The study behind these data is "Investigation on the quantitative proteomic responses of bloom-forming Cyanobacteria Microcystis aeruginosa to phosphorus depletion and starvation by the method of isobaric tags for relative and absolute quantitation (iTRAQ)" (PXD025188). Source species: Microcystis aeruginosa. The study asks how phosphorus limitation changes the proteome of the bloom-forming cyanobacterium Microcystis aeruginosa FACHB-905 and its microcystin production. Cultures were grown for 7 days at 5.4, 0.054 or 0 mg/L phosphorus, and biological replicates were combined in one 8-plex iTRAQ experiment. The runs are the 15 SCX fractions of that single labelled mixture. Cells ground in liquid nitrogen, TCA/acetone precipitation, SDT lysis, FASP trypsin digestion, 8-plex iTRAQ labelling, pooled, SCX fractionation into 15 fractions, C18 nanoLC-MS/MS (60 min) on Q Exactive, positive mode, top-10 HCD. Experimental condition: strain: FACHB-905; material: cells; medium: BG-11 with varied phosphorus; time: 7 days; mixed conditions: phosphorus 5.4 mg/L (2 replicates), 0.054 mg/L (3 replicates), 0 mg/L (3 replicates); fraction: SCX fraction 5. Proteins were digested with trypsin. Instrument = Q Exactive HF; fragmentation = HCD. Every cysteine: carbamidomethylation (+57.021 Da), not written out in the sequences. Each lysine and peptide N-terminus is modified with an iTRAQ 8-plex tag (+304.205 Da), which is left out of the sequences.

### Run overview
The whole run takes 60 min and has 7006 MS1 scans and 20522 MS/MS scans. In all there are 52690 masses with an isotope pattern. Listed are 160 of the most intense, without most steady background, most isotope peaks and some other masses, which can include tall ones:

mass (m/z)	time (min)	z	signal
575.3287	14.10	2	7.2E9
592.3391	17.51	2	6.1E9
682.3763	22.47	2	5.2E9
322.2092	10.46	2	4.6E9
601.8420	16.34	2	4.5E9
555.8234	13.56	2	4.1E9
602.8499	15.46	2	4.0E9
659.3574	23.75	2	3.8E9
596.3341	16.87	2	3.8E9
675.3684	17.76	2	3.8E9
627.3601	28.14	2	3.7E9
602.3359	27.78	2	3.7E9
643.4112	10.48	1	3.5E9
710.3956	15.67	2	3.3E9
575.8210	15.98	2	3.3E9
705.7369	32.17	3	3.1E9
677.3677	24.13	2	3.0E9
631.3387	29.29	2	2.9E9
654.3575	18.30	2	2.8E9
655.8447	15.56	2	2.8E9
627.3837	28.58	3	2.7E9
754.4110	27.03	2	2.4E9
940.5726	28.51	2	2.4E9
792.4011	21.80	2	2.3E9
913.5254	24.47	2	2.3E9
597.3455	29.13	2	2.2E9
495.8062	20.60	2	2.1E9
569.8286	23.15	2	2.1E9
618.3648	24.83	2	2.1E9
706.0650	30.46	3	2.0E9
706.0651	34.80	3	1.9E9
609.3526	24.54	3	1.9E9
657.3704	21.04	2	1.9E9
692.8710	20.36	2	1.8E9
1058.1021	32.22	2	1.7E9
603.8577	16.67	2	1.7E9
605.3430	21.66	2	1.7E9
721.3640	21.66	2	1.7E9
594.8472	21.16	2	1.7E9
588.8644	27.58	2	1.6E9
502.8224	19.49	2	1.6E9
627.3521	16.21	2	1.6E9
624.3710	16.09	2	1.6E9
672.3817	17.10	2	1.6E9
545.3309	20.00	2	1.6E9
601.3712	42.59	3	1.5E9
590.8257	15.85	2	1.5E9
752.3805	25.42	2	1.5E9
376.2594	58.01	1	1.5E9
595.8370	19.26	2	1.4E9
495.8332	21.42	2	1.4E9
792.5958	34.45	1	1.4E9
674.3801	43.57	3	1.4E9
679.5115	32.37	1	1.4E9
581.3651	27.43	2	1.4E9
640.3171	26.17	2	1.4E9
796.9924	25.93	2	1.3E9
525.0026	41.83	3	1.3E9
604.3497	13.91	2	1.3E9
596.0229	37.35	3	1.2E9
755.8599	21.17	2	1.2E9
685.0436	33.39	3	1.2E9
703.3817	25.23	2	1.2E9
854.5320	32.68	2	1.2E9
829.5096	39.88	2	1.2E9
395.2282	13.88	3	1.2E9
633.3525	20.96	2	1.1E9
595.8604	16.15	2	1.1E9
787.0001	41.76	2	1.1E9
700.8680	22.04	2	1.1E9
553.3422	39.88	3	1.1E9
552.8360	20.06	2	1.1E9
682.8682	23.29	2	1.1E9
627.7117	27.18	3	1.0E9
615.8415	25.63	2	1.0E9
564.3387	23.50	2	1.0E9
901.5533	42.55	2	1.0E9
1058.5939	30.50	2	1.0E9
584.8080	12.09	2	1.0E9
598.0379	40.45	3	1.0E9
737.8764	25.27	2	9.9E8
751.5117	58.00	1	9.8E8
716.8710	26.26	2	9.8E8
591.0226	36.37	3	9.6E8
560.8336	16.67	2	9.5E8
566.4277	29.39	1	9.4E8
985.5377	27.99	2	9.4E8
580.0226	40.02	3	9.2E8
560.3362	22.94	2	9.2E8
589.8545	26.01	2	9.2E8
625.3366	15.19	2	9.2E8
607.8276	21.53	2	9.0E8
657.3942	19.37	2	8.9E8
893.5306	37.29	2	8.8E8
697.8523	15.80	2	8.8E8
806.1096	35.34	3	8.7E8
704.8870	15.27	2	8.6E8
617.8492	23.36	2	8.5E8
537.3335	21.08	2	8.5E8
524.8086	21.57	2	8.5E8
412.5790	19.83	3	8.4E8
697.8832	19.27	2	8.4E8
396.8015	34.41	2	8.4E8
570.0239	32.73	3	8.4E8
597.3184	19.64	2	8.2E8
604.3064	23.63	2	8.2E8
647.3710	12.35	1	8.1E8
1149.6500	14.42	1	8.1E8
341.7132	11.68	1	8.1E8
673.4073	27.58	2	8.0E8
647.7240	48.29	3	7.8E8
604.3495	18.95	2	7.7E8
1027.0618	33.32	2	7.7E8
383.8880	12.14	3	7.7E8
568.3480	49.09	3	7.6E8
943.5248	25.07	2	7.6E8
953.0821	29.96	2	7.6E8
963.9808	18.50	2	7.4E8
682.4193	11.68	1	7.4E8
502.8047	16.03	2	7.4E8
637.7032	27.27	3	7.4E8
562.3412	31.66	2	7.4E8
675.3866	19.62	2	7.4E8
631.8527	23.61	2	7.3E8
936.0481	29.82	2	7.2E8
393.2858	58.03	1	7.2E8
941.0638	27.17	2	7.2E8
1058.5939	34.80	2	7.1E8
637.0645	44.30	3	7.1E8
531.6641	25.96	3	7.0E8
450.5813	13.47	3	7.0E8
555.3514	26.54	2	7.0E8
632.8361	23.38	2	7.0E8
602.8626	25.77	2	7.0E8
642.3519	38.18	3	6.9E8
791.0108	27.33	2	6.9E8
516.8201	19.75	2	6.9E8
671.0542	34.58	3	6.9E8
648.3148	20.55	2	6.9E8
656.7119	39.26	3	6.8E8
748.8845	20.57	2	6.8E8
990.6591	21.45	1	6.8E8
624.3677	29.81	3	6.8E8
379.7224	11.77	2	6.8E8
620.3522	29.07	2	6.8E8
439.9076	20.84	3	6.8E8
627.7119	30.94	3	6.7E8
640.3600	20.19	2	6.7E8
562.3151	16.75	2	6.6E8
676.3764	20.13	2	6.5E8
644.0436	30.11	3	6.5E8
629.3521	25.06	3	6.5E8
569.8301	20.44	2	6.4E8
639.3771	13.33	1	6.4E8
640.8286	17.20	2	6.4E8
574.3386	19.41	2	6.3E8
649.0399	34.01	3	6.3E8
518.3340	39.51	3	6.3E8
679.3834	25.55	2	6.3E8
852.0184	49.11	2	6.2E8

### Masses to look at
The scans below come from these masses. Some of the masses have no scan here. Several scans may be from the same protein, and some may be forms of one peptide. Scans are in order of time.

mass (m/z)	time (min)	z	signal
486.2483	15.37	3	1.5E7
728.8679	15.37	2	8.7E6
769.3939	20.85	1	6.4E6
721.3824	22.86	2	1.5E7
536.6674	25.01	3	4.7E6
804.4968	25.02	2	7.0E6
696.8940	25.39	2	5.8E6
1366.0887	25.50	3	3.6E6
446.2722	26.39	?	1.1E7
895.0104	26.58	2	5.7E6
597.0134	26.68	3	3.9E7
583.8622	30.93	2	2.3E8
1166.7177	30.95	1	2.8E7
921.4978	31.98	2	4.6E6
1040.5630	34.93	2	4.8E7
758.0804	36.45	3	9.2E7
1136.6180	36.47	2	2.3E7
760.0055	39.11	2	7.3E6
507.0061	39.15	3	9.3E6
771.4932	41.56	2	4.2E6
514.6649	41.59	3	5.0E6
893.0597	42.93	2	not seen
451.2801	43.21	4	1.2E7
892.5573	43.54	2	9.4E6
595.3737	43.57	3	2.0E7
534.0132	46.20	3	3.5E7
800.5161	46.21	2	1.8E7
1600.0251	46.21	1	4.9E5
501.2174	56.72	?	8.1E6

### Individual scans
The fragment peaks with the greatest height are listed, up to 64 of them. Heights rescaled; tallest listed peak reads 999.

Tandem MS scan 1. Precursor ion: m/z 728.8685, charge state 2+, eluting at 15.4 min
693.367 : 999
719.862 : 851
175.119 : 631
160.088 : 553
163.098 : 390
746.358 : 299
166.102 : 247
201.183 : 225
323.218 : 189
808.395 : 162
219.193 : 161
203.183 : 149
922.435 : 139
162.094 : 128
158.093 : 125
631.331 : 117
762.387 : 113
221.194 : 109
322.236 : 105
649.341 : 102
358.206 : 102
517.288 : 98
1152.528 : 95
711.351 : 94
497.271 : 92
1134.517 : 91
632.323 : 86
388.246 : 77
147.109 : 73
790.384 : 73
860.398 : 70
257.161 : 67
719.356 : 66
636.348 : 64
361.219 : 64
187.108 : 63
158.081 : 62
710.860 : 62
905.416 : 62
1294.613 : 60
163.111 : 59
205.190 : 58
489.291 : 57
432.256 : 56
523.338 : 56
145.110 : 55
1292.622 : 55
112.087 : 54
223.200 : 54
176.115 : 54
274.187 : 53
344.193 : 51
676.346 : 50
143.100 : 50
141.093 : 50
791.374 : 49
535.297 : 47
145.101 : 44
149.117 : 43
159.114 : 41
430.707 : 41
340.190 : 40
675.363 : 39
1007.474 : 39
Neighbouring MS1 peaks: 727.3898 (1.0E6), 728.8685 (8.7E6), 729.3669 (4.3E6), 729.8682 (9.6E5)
Fragment ions:
175.12 y1
274.19 y2
361.22 y3
432.26 y4
636.35 y6
693.37 y7
808.40 y8
922.44 y9
535.30 b2
649.34 b3
158.09 y1-NH3
257.16 y2-NH3
344.19 y3-NH3
675.36 y7-H2O
676.35 y7-NH3
790.38 y8-H2O
791.37 y8-NH3
905.42 y9-NH3
517.29 b2-H2O
631.33 b3-H2O
632.32 b3-NH3
746.36 b4-H2O
860.40 b6-H2O
1007.47 b7-H2O
719.86 p-H2O++
159.11 int SV-CO
187.11 int SV
112.09 immonium R-NH3
Best candidate: TENN(deam)GGFASVR
Conf.: 99%
Also possible: nothing close

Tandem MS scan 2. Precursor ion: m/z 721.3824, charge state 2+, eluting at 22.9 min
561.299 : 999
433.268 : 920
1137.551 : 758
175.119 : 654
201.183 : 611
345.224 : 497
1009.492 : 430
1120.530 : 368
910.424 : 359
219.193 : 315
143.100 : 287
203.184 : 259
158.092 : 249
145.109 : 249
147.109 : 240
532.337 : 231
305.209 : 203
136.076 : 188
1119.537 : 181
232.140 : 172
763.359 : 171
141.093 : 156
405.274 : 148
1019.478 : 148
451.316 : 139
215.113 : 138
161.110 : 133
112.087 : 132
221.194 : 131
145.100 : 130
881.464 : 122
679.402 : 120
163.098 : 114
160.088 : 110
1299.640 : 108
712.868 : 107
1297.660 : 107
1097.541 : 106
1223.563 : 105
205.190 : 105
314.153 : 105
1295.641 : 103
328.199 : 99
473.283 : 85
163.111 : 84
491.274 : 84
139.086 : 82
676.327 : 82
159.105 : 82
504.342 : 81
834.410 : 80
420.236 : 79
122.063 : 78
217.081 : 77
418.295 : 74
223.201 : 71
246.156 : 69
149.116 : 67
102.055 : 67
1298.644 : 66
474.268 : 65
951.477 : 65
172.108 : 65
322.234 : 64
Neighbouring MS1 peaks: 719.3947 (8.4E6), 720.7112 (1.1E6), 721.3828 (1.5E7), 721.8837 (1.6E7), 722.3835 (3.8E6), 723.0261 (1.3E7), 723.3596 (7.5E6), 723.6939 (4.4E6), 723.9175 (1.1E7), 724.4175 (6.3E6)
Fragment ions:
175.12 y1
232.14 y2
345.22 y3
474.27 y4
561.30 y5
676.33 y6
763.36 y7
910.42 y8
1009.49 y9
433.27 b1
532.34 b2
679.40 b3
881.46 b5
1097.54 b7
158.09 y1-NH3
215.11 y2-NH3
328.20 y3-NH3
951.48 b6-NH3
405.27 a1
504.34 a2
712.87 p-NH3++
217.08 int SE
102.06 immonium E
112.09 immonium R-NH3
Best candidate: QVFSDSEIGR
Conf.: 99%
Also possible: nothing close

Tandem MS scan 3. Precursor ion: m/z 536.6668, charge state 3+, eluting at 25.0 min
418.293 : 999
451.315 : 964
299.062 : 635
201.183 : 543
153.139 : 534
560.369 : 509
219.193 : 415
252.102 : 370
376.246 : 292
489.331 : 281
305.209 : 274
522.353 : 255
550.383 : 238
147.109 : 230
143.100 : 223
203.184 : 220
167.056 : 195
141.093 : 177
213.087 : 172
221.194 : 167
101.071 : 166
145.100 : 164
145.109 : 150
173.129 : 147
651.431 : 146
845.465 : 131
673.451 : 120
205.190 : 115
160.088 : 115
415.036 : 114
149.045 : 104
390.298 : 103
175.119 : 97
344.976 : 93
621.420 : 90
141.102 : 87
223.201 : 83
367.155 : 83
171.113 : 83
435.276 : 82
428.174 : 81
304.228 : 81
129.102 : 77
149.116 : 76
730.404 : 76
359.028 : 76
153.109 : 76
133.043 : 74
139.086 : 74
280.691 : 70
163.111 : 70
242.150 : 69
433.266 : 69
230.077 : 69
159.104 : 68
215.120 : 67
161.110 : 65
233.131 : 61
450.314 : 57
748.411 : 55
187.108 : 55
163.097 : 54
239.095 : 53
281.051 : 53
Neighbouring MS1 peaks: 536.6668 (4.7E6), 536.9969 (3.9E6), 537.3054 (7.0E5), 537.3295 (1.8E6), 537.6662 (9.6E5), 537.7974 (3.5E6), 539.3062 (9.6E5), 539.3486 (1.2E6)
Fragment ions:
451.32 y1
522.35 y2
621.42 y3
376.25 b1
489.33 b2
560.37 b3
673.45 b4
101.07 immonium Q
305.21 tag ion
Best candidate: AIALQADVAK
Conf.: 99%
Also possible: nothing close

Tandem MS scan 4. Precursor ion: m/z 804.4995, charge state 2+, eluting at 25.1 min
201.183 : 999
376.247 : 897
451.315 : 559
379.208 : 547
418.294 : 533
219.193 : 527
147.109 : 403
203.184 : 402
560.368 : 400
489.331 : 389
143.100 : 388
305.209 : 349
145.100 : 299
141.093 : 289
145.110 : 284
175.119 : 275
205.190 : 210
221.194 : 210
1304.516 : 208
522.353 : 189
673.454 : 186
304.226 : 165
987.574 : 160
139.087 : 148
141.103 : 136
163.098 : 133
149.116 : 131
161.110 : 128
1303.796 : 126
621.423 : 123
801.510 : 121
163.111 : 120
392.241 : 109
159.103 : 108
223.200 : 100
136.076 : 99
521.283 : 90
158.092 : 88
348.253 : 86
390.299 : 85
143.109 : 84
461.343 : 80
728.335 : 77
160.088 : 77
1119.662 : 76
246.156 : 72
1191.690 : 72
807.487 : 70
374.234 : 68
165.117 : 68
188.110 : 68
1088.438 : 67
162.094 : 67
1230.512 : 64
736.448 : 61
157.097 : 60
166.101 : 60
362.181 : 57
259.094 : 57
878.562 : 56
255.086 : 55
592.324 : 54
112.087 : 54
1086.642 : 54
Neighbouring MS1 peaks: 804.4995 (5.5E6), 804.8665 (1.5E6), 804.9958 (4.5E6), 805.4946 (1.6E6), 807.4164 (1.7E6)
Same neutral mass as scan 3, at another charge and at about the same time. Shared peaks include that scan's b1, b2, b3, b4, y1, y2 and y3.
Fragment ions:
451.32 y1
522.35 y2
621.42 y3
736.45 y4
807.49 y5
1119.66 y8
376.25 b1
489.33 b2
560.37 b3
673.45 b4
801.51 b5
987.57 b7
1086.64 b8
348.25 a1
305.21 tag ion
Best candidate: AIALQADVAK
Conf.: 99%
Also possible: nothing close

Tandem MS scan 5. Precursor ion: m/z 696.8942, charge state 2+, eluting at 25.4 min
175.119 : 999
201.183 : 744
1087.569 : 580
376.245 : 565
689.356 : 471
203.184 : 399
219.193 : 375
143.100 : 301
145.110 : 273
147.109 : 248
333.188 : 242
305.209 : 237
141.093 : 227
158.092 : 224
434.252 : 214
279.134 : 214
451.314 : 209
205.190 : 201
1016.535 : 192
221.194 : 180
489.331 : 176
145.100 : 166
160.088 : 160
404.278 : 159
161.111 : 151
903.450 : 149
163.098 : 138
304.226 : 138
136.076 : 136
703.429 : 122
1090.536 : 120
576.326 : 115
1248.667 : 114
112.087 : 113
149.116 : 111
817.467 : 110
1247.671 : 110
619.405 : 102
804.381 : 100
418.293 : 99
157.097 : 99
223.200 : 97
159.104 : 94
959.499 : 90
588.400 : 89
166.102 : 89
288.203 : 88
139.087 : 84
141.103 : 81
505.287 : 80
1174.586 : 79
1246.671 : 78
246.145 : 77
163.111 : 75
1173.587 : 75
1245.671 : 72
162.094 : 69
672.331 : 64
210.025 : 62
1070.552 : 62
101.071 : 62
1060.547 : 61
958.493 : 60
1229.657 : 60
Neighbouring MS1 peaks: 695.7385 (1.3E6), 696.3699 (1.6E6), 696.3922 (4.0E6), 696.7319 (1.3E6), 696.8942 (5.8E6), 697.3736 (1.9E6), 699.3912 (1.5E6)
Fragment ions:
175.12 y1
333.19 y3
689.36 y6
804.38 y7
903.45 y8
1016.54 y9
376.25 b1
489.33 b2
588.40 b3
703.43 b4
817.47 b5
158.09 y1-NH3
672.33 y6-NH3
112.09 immonium R-NH3
305.21 tag ion
Best candidate: ALVDNIESAR picked at isotope +1
Conf.: 99%
Also possible: nothing close

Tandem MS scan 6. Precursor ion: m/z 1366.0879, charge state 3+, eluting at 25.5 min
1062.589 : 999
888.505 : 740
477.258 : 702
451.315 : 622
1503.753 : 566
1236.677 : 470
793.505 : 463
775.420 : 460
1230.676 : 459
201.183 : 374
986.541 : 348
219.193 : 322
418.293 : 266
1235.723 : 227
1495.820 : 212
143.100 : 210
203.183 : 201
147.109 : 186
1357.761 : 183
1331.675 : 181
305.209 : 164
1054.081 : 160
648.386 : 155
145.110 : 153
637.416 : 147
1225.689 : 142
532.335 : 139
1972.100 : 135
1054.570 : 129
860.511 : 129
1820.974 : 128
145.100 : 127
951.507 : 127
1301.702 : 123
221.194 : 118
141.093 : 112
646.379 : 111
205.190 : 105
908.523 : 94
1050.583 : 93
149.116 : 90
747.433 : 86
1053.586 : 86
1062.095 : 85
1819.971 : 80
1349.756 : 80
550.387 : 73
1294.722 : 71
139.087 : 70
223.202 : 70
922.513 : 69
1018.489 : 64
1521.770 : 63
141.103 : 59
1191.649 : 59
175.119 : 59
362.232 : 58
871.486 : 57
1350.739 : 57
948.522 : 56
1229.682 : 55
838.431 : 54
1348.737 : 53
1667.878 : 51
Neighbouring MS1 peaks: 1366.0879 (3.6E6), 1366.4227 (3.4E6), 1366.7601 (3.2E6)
Fragment ions: none made
Best candidate: unidentified

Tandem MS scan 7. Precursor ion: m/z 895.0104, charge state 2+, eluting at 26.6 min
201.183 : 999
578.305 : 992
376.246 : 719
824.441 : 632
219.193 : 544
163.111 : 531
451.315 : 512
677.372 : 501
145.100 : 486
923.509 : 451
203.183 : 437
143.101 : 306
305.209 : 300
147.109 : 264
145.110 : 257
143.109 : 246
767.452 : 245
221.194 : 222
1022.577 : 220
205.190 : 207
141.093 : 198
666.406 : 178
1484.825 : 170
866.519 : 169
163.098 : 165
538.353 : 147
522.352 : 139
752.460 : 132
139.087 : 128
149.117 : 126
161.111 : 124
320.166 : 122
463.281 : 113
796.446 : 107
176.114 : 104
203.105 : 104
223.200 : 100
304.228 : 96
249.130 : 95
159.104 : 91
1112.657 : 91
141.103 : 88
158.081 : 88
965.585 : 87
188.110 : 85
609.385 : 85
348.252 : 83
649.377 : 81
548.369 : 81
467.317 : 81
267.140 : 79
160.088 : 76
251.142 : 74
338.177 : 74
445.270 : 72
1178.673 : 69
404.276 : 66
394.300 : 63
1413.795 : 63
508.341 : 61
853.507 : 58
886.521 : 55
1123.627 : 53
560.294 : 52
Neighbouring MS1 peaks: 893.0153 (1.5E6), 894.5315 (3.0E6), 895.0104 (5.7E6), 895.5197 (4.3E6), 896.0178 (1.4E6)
Fragment ions:
451.32 y1
522.35 y2
609.39 y3
666.41 y4
767.45 y5
866.52 y6
965.59 y7
1112.66 y8
1413.80 y11
376.25 b1
463.28 b2
578.31 b3
677.37 b4
824.44 b5
923.51 b6
1022.58 b7
1123.63 b8
649.38 y4-NH3
445.27 b2-H2O
560.29 b3-H2O
348.25 a1
796.45 a5
305.21 tag ion
Best candidate: ASDVFVVTGSAK
Conf.: 90%
Also possible: nothing close

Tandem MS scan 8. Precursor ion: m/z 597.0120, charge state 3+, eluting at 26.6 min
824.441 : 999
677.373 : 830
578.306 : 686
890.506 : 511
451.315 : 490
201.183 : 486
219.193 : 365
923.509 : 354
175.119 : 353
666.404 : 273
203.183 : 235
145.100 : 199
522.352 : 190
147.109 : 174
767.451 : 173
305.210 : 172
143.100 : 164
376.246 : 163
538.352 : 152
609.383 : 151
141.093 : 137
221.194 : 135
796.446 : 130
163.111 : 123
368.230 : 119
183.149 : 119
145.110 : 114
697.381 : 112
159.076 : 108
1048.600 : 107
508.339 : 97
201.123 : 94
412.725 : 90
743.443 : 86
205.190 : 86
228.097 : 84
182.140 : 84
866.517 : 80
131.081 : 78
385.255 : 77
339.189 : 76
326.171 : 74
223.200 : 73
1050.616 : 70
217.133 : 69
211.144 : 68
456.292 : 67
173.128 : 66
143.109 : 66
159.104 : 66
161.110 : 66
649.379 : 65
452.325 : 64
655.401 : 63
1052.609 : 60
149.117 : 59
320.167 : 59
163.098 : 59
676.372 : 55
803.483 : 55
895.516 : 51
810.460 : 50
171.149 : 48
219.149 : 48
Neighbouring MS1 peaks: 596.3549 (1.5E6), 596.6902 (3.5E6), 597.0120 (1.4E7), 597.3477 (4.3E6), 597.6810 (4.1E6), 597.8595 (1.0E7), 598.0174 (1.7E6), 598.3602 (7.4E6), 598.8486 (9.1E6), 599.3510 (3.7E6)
Same neutral mass as scan 7, in a different charge state and at about the same time. The peaks in common include scan 7's b5, b6, y1, y2, y3, y4, y5 and y6.
Fragment ions:
451.32 y1
522.35 y2
609.38 y3
666.40 y4
767.45 y5
866.52 y6
376.25 b1
578.31 b3
677.37 b4
824.44 b5
923.51 b6
649.38 y4-NH3
796.45 a5
895.52 a6
131.08 int TG-CO
159.08 int TG
173.13 int VT-CO
201.12 int VT
305.21 tag ion
Best candidate: ASDVFVVTGSAK
Conf.: 99%
Also possible: nothing close

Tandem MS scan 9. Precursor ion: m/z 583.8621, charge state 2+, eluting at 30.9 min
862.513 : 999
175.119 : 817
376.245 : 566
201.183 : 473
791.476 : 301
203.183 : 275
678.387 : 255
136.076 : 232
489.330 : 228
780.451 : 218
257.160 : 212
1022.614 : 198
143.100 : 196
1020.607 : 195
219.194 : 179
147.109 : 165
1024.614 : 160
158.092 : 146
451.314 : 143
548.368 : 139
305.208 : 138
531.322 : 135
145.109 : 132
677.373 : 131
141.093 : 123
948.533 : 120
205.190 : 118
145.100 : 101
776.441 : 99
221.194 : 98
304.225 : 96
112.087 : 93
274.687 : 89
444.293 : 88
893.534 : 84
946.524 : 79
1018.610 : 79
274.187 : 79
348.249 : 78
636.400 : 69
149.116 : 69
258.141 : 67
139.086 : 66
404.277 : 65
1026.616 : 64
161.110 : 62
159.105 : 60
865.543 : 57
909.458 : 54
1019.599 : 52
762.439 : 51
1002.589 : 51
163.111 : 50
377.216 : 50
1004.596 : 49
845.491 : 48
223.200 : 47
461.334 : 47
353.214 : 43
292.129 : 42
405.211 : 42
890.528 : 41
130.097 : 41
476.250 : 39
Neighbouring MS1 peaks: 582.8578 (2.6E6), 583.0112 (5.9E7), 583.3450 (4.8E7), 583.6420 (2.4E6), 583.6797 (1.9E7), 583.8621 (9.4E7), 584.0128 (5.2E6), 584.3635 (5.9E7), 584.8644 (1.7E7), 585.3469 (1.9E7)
Fragment ions:
175.12 y1
274.19 y2
444.29 y4
531.32 y5
678.39 y6
791.48 y7
376.25 b1
489.33 b2
636.40 b3
780.45 b5
893.53 b6
158.09 y1-NH3
257.16 y2-NH3
762.44 b5-H2O
348.25 a1
461.33 a2
865.54 a6
292.13 int FSG
405.21 int LFSG
112.09 immonium R-NH3
Best candidate: ALFSGIVR
Conf.: 99%
Also possible: nothing close

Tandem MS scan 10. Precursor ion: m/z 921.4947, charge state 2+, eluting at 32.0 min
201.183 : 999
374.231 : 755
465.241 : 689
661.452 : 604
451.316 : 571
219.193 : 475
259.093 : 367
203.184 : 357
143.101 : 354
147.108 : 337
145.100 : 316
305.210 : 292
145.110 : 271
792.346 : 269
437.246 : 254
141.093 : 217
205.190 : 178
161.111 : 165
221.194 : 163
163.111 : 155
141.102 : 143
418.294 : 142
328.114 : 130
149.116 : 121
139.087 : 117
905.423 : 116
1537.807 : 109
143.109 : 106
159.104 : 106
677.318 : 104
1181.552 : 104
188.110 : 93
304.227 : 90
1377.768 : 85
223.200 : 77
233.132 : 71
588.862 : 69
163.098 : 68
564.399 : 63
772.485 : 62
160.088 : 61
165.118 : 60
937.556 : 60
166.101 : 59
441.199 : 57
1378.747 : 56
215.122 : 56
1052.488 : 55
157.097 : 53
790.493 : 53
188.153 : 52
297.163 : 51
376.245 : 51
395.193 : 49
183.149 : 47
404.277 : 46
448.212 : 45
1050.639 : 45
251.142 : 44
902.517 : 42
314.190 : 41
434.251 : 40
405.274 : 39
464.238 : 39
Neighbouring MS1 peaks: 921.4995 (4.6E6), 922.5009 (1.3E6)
Fragment ions:
451.32 y1
564.40 y2
661.45 y3
790.49 y4
937.56 y5
1050.64 y6
465.24 b1
677.32 b3
792.35 b4
905.42 b5
1052.49 b6
1181.55 b7
772.49 y4-H2O
437.25 a1
328.11 int PDD
441.20 int PDDL
305.21 tag ion
Best candidate: CPDDLFEPLK
Conf.: 99%
Also possible: nothing close

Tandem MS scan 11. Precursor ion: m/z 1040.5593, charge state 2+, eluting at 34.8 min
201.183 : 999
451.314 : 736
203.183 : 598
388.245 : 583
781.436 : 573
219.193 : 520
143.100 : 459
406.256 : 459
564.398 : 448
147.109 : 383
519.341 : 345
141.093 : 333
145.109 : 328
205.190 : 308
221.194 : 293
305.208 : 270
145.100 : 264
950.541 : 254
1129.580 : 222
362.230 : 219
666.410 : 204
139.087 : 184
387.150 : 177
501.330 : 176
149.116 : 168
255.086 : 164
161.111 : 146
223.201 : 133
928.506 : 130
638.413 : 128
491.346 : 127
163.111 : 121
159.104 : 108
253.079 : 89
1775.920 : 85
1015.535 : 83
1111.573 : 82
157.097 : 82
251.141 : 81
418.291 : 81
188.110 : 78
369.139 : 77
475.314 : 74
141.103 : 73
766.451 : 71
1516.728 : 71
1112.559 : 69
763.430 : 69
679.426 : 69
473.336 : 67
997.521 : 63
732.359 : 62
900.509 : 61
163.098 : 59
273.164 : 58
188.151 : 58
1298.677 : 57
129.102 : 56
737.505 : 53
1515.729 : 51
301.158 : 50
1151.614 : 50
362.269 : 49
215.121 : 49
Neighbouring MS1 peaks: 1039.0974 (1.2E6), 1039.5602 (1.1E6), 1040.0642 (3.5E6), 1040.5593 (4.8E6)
Fragment ions:
451.31 y1
564.40 y2
679.43 y3
766.45 y4
950.54 y6
1151.61 y8
1298.68 y9
406.26 b1
519.34 b2
666.41 b3
781.44 b4
928.51 b5
1015.54 b6
1129.58 b7
1515.73 b11
501.33 b2-H2O
763.43 b4-H2O
997.52 b6-H2O
1111.57 b7-H2O
1112.56 b7-NH3
491.35 a2
638.41 a3
900.51 a5
387.15 int PSSD
305.21 tag ion
1516.73 b11 isotope
Best candidate: TLFDFSNPSSDIK picked at isotope +1
Conf.: 99%
Also possible: nothing close

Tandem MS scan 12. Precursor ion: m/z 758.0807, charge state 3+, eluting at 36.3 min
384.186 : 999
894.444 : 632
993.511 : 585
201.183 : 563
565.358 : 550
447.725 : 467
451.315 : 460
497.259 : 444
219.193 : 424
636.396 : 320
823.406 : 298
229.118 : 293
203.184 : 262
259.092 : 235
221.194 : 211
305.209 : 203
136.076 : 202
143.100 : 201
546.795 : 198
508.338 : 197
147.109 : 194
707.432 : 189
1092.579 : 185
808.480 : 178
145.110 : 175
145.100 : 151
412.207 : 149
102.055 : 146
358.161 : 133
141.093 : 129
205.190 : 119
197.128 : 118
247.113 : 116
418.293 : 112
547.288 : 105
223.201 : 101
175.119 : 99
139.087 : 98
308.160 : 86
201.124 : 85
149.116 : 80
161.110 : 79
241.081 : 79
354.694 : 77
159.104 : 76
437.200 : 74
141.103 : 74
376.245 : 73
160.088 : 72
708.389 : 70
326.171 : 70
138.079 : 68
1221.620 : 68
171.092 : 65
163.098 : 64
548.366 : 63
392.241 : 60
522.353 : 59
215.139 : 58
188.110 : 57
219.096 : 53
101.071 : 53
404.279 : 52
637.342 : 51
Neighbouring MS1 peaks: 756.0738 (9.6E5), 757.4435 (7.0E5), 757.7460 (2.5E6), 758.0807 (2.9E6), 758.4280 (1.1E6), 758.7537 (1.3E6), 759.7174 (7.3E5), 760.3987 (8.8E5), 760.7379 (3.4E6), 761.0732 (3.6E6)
Fragment ions:
451.32 y1
508.34 y2
565.36 y3
636.40 y4
707.43 y5
808.48 y6
392.24 b1
637.34 b4
823.41 b6
894.44 b7
993.51 b8
1092.58 b9
1221.62 b10
358.16 int VEE
102.06 immonium E
305.21 tag ion
Best candidate: SSSAADAVVEEITAAGGK picked at isotope +1
Conf.: 99%
Also possible: nothing close

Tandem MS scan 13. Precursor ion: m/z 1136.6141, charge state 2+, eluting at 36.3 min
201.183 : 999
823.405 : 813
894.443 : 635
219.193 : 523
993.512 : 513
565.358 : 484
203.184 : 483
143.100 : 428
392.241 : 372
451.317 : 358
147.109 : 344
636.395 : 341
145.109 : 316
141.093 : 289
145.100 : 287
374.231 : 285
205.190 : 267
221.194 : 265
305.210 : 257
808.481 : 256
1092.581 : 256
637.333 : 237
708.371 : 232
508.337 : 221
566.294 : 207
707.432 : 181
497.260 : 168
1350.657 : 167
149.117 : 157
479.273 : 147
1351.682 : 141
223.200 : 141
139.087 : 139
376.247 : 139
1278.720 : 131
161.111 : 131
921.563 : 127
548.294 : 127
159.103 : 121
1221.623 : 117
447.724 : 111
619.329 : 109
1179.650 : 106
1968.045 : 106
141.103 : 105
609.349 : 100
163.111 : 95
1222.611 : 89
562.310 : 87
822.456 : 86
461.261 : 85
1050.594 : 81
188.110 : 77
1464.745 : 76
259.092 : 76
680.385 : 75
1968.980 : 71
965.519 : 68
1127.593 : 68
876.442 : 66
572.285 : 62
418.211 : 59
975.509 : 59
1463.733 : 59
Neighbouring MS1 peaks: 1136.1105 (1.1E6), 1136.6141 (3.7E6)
Fragment ions:
451.32 y1
508.34 y2
565.36 y3
636.40 y4
707.43 y5
808.48 y6
921.56 y7
1050.59 y8
1179.65 y9
1278.72 y10
392.24 b1
479.27 b2
708.37 b5
823.41 b6
894.44 b7
993.51 b8
1092.58 b9
1221.62 b10
1350.66 b11
1463.73 b12
680.39 y11-H2O++
461.26 b2-H2O
548.29 b3-H2O
619.33 b4-H2O
876.44 b7-H2O
975.51 b8-H2O
965.52 a8
1127.59 p-NH3++
259.09 int EE
305.21 tag ion
1464.75 b12 isotope
Best candidate: SSSAADAVVEEITAAGGK picked at isotope +1
Conf.: 99%
Also possible: nothing close

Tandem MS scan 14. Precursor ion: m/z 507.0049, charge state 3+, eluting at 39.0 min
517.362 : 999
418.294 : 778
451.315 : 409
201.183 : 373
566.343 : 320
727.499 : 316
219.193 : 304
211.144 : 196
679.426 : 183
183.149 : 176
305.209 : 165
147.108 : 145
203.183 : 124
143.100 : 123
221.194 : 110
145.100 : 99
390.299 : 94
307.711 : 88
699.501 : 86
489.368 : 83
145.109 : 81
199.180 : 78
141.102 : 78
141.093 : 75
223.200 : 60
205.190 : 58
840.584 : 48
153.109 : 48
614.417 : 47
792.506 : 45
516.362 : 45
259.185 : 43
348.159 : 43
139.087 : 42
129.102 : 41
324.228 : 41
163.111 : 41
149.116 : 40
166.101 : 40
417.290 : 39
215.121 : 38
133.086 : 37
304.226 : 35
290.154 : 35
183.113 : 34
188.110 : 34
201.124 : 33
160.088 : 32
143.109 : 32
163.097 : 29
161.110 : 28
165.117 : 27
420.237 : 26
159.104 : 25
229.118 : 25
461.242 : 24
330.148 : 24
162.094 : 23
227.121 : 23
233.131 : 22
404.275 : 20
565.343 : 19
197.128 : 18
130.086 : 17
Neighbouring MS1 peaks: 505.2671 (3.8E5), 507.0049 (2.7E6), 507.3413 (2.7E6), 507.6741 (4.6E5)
Fragment ions:
451.32 y1
566.34 y2
679.43 y3
792.51 y4
418.29 b1
517.36 b2
614.42 b3
727.50 b4
840.58 b5
390.30 a1
489.37 a2
699.50 a4
183.15 int PL-CO
197.13 int VP
201.12 int LD-CO
211.14 int PL
229.12 int LD
324.23 int PLI
305.21 tag ion
Best candidate: LVPLILDK
Conf.: 99%
Also possible: nothing close

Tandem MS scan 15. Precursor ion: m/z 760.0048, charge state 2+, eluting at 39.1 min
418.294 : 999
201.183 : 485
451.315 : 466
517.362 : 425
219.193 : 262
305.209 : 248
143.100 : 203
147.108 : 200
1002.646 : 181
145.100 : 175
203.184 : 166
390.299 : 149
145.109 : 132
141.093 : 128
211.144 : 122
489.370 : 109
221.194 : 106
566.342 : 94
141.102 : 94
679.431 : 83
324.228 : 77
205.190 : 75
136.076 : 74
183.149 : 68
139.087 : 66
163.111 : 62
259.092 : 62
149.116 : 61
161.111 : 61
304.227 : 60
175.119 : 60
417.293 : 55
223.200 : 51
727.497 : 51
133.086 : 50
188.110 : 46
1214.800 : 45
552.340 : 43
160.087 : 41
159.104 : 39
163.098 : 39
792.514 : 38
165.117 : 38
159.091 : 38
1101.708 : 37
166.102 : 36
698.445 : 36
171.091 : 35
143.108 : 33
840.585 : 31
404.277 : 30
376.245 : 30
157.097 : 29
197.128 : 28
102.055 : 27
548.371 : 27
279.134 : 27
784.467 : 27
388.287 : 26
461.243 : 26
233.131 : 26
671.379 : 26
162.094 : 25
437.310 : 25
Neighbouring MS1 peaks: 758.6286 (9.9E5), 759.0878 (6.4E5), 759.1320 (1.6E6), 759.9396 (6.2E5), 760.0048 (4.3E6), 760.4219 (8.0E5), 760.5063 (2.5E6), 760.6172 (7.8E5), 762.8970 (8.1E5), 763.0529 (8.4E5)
The same neutral mass as scan 14, at another charge and at about the same time. Recurring here: that scan's b1, b2, b4, b5, y1, y2, y3 and y4.
Fragment ions:
451.32 y1
566.34 y2
679.43 y3
792.51 y4
1002.65 y6
1101.71 y7
418.29 b1
517.36 b2
727.50 b4
840.59 b5
390.30 a1
489.37 a2
324.23 int PLI
437.31 int PLIL
552.34 int PLILD
305.21 tag ion
Best candidate: LVPLILDK
Conf.: 99%
Also possible: nothing close

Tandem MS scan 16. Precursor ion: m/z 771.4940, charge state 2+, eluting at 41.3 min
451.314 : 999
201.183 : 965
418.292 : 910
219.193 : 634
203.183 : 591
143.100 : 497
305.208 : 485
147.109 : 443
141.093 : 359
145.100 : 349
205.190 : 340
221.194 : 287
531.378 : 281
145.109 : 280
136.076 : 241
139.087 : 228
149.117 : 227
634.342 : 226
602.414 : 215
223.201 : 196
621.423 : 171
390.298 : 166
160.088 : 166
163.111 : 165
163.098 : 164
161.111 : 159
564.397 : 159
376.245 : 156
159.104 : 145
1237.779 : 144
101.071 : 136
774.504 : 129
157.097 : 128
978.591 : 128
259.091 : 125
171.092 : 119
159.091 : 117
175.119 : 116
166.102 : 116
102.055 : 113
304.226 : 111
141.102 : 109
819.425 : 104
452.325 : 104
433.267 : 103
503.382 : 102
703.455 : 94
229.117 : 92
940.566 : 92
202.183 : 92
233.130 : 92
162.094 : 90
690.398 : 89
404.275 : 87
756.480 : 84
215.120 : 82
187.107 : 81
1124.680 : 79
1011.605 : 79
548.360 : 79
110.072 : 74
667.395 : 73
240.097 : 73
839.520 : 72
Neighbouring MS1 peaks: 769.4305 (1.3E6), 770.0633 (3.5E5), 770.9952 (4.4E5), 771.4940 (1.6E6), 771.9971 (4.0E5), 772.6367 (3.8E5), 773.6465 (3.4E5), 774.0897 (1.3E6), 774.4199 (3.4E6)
Fragment ions:
451.31 y1
564.40 y2
621.42 y3
839.52 y5
940.57 y6
1011.61 y7
1124.68 y8
418.29 b1
531.38 b2
602.41 b3
703.46 b4
774.50 b5
978.59 b7
756.48 b5-H2O
390.30 a1
503.38 a2
305.21 tag ion
Best candidate: LLATAFGIK
Conf.: 99%
Also possible: nothing close

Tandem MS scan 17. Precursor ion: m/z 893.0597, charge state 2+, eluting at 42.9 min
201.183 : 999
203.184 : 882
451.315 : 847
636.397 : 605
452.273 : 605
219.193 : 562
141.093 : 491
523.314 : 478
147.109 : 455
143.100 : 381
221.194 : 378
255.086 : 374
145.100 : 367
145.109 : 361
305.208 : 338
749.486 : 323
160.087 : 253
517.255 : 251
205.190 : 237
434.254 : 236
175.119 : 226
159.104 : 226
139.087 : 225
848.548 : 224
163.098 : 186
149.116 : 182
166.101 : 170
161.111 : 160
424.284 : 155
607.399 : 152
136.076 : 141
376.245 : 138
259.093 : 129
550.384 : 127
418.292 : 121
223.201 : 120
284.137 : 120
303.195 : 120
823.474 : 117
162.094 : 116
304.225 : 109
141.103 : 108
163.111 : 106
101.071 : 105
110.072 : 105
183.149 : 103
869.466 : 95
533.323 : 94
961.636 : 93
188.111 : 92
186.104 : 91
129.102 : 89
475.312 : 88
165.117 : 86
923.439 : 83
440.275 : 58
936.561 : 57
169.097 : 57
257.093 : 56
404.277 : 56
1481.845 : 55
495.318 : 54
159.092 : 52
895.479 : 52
Fragment ions:
451.32 y1
550.38 y2
607.40 y3
823.47 y5
936.56 y6
452.27 b1
523.31 b2
636.40 b3
749.49 b4
848.55 b5
961.64 b6
424.28 a1
495.32 a2
305.21 tag ion
Best candidate: FALIVISEGVK picked at isotope +1
Conf.: 99%
Also possible: nothing close

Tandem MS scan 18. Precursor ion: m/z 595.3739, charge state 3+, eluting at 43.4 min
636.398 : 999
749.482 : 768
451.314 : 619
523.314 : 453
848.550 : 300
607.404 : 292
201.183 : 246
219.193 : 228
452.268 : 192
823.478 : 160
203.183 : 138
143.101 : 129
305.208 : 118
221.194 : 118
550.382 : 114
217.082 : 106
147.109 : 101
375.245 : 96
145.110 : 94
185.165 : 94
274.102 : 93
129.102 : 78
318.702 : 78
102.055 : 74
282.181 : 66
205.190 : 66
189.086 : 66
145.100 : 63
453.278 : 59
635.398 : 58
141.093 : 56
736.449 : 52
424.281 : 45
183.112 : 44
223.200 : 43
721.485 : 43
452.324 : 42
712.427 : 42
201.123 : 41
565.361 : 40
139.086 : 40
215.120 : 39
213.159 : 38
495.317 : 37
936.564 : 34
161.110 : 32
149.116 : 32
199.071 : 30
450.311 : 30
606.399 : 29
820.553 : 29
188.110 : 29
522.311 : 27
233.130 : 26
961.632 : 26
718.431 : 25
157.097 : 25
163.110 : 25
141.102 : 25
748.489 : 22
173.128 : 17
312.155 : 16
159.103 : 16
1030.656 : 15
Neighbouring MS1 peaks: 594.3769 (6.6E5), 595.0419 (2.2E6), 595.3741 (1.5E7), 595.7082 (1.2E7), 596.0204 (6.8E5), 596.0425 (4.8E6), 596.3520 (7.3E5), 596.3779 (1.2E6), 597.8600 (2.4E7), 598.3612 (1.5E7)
Fragment ions:
451.31 y1
550.38 y2
607.40 y3
736.45 y4
823.48 y5
936.56 y6
523.31 b2
636.40 b3
749.48 b4
848.55 b5
961.63 b6
718.43 y4-H2O
1030.66 b7-H2O
424.28 a1
495.32 a2
721.49 a4
820.55 a5
129.10 int GV-CO
157.10 int GV
173.13 int IS-CO
183.11 int IS-H2O
185.17 int IV-CO
189.09 int SE-CO
199.07 int SE-H2O
201.12 int IS
213.16 int IV
217.08 int SE
274.10 int SEG
102.06 immonium E
305.21 tag ion
Best candidate: FALIVISEGVK
Conf.: 99%
Also possible: nothing close

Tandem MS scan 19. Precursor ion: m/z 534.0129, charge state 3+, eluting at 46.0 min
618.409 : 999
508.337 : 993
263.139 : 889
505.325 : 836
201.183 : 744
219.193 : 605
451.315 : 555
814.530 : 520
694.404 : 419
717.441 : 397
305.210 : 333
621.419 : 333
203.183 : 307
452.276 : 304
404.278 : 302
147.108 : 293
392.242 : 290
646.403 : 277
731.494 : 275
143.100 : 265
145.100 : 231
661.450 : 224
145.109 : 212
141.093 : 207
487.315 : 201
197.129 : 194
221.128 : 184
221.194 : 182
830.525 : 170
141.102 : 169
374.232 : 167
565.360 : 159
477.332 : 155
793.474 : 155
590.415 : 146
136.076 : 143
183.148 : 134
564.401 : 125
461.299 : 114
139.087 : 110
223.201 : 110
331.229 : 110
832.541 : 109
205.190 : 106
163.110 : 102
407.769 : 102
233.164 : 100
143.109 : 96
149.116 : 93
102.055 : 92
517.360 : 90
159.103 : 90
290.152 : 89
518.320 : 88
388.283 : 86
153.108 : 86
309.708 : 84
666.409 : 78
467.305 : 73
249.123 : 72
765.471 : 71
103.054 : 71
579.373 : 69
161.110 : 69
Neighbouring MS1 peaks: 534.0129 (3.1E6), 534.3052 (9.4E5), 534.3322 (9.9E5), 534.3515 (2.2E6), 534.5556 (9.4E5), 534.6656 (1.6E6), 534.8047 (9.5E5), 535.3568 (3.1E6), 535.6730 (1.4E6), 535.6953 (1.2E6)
Fragment ions:
451.32 y1
508.34 y2
621.42 y3
392.24 b1
505.33 b2
618.41 b3
731.49 b4
832.54 b5
487.32 b2-H2O
814.53 b5-H2O
477.33 a2
590.42 a3
305.21 tag ion
Best candidate: SLILTFLGK
Conf.: 99%
Also possible: nothing close

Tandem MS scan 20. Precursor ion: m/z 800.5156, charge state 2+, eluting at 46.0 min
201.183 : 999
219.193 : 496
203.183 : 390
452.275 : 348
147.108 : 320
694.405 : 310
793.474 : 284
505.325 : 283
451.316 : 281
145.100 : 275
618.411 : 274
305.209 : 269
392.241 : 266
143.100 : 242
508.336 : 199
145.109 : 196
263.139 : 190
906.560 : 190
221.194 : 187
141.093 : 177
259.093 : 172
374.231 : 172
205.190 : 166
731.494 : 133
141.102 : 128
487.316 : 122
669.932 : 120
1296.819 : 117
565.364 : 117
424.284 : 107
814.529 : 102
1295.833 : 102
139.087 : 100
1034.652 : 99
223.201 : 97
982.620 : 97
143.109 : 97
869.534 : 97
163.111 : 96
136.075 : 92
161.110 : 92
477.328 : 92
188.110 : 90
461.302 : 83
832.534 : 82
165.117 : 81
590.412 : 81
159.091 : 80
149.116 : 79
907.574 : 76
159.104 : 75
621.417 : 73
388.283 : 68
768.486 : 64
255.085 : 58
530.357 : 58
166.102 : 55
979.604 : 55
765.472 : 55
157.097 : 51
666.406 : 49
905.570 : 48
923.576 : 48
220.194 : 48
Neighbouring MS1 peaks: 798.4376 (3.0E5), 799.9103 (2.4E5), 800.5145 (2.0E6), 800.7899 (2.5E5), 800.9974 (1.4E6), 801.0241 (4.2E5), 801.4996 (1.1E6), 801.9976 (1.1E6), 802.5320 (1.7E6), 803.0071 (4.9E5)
The same neutral mass as scan 19, in a different charge state and at about the same time. Recurring here: that scan's b1, b2, b3, b4, b5, y1, y2 and y3.
Fragment ions:
451.32 y1
508.34 y2
621.42 y3
768.49 y4
869.53 y5
982.62 y6
392.24 b1
505.33 b2
618.41 b3
731.49 b4
832.53 b5
979.60 b6
487.32 b2-H2O
814.53 b5-H2O
477.33 a2
590.41 a3
305.21 tag ion
Best candidate: SLILTFLGK
Conf.: 99%
Also possible: nothing close

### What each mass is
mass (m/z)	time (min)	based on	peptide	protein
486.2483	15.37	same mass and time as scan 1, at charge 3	TENN(deam)GGFASVR	NADH:ubiquinone oxidoreductase intermediate-associated protein 30 domain-containing protein (B0JLD3)
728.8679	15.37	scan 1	TENN(deam)GGFASVR	NADH:ubiquinone oxidoreductase intermediate-associated protein 30 domain-containing protein (B0JLD3)
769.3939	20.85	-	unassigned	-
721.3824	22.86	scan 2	QVFSDSEIGR	Anion-transporting ATPase (B0JG18)
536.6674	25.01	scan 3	AIALQADVAK	3-oxoacyl-[acyl-carrier-protein] reductase (B0JMC7)
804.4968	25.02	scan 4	AIALQADVAK	3-oxoacyl-[acyl-carrier-protein] reductase (B0JMC7)
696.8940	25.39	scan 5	ALVDNIESAR picked at isotope +1	NADH:ubiquinone oxidoreductase intermediate-associated protein 30 domain-containing protein (B0JLD3)
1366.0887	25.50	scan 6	unassigned	-
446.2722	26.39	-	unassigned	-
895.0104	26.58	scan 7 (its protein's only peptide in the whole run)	ASDVFVVTGSAK	SIMPL domain-containing protein (B0JJY2) (rests on one peptide)
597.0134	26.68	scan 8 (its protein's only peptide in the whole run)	ASDVFVVTGSAK	SIMPL domain-containing protein (B0JJY2) (rests on one peptide)
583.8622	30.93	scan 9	ALFSGIVR	NADH:ubiquinone oxidoreductase intermediate-associated protein 30 domain-containing protein (B0JLD3)
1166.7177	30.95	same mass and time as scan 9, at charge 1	ALFSGIVR	NADH:ubiquinone oxidoreductase intermediate-associated protein 30 domain-containing protein (B0JLD3)
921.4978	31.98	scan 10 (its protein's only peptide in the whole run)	CPDDLFEPLK	rnj (rests on one peptide)
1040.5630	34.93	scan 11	TLFDFSNPSSDIK picked at isotope +1	NADH:ubiquinone oxidoreductase intermediate-associated protein 30 domain-containing protein (B0JLD3)
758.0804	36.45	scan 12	SSSAADAVVEEITAAGGK picked at isotope +1	3-oxoacyl-[acyl-carrier-protein] reductase (B0JMC7)
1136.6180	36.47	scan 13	SSSAADAVVEEITAAGGK picked at isotope +1	3-oxoacyl-[acyl-carrier-protein] reductase (B0JMC7)
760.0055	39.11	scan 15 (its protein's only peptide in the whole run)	LVPLILDK	FIST C-domain domain-containing protein (B0JSA4) (rests on one peptide)
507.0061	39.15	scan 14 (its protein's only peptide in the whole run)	LVPLILDK	FIST C-domain domain-containing protein (B0JSA4) (rests on one peptide)
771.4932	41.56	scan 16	LLATAFGIK	Phosphofructokinase (B0JPR4)
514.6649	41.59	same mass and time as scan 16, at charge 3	LLATAFGIK	Phosphofructokinase (B0JPR4)
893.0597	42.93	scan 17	FALIVISEGVK picked at isotope +1	Phosphofructokinase (B0JPR4)
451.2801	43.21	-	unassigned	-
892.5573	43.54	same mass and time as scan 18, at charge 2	FALIVISEGVK	Phosphofructokinase (B0JPR4)
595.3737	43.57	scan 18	FALIVISEGVK	Phosphofructokinase (B0JPR4)
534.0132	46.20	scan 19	SLILTFLGK	Anion-transporting ATPase (B0JG18)
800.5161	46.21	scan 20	SLILTFLGK	Anion-transporting ATPase (B0JG18)
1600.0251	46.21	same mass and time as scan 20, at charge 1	SLILTFLGK	Anion-transporting ATPase (B0JG18)
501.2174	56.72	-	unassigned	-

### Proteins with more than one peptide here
- Scans 1, 5, 9 and 11: 4 peptides of NADH:ubiquinone oxidoreductase intermediate-associated protein 30 domain-containing protein (MAE_63100, B0JLD3). These scans cover residues 88-97, 150-162 and 188-206 of its 364 residues.
- Scans 2, 19 and 20: 2 peptides of Anion-transporting ATPase (MAE_22010, B0JG18). These scans cover residues 2-10 and 158-167 of its 358 residues.
- Scans 3, 4, 12 and 13: 2 peptides of 3-oxoacyl-[acyl-carrier-protein] reductase (MAE_33900, B0JMC7). These scans cover residues 47-74 of its 254 residues.
- Scans 16, 17 and 18: 2 peptides of Phosphofructokinase (MAE_38160, B0JPR4). These scans cover residues 242-252 and 312-320 of its 402 residues.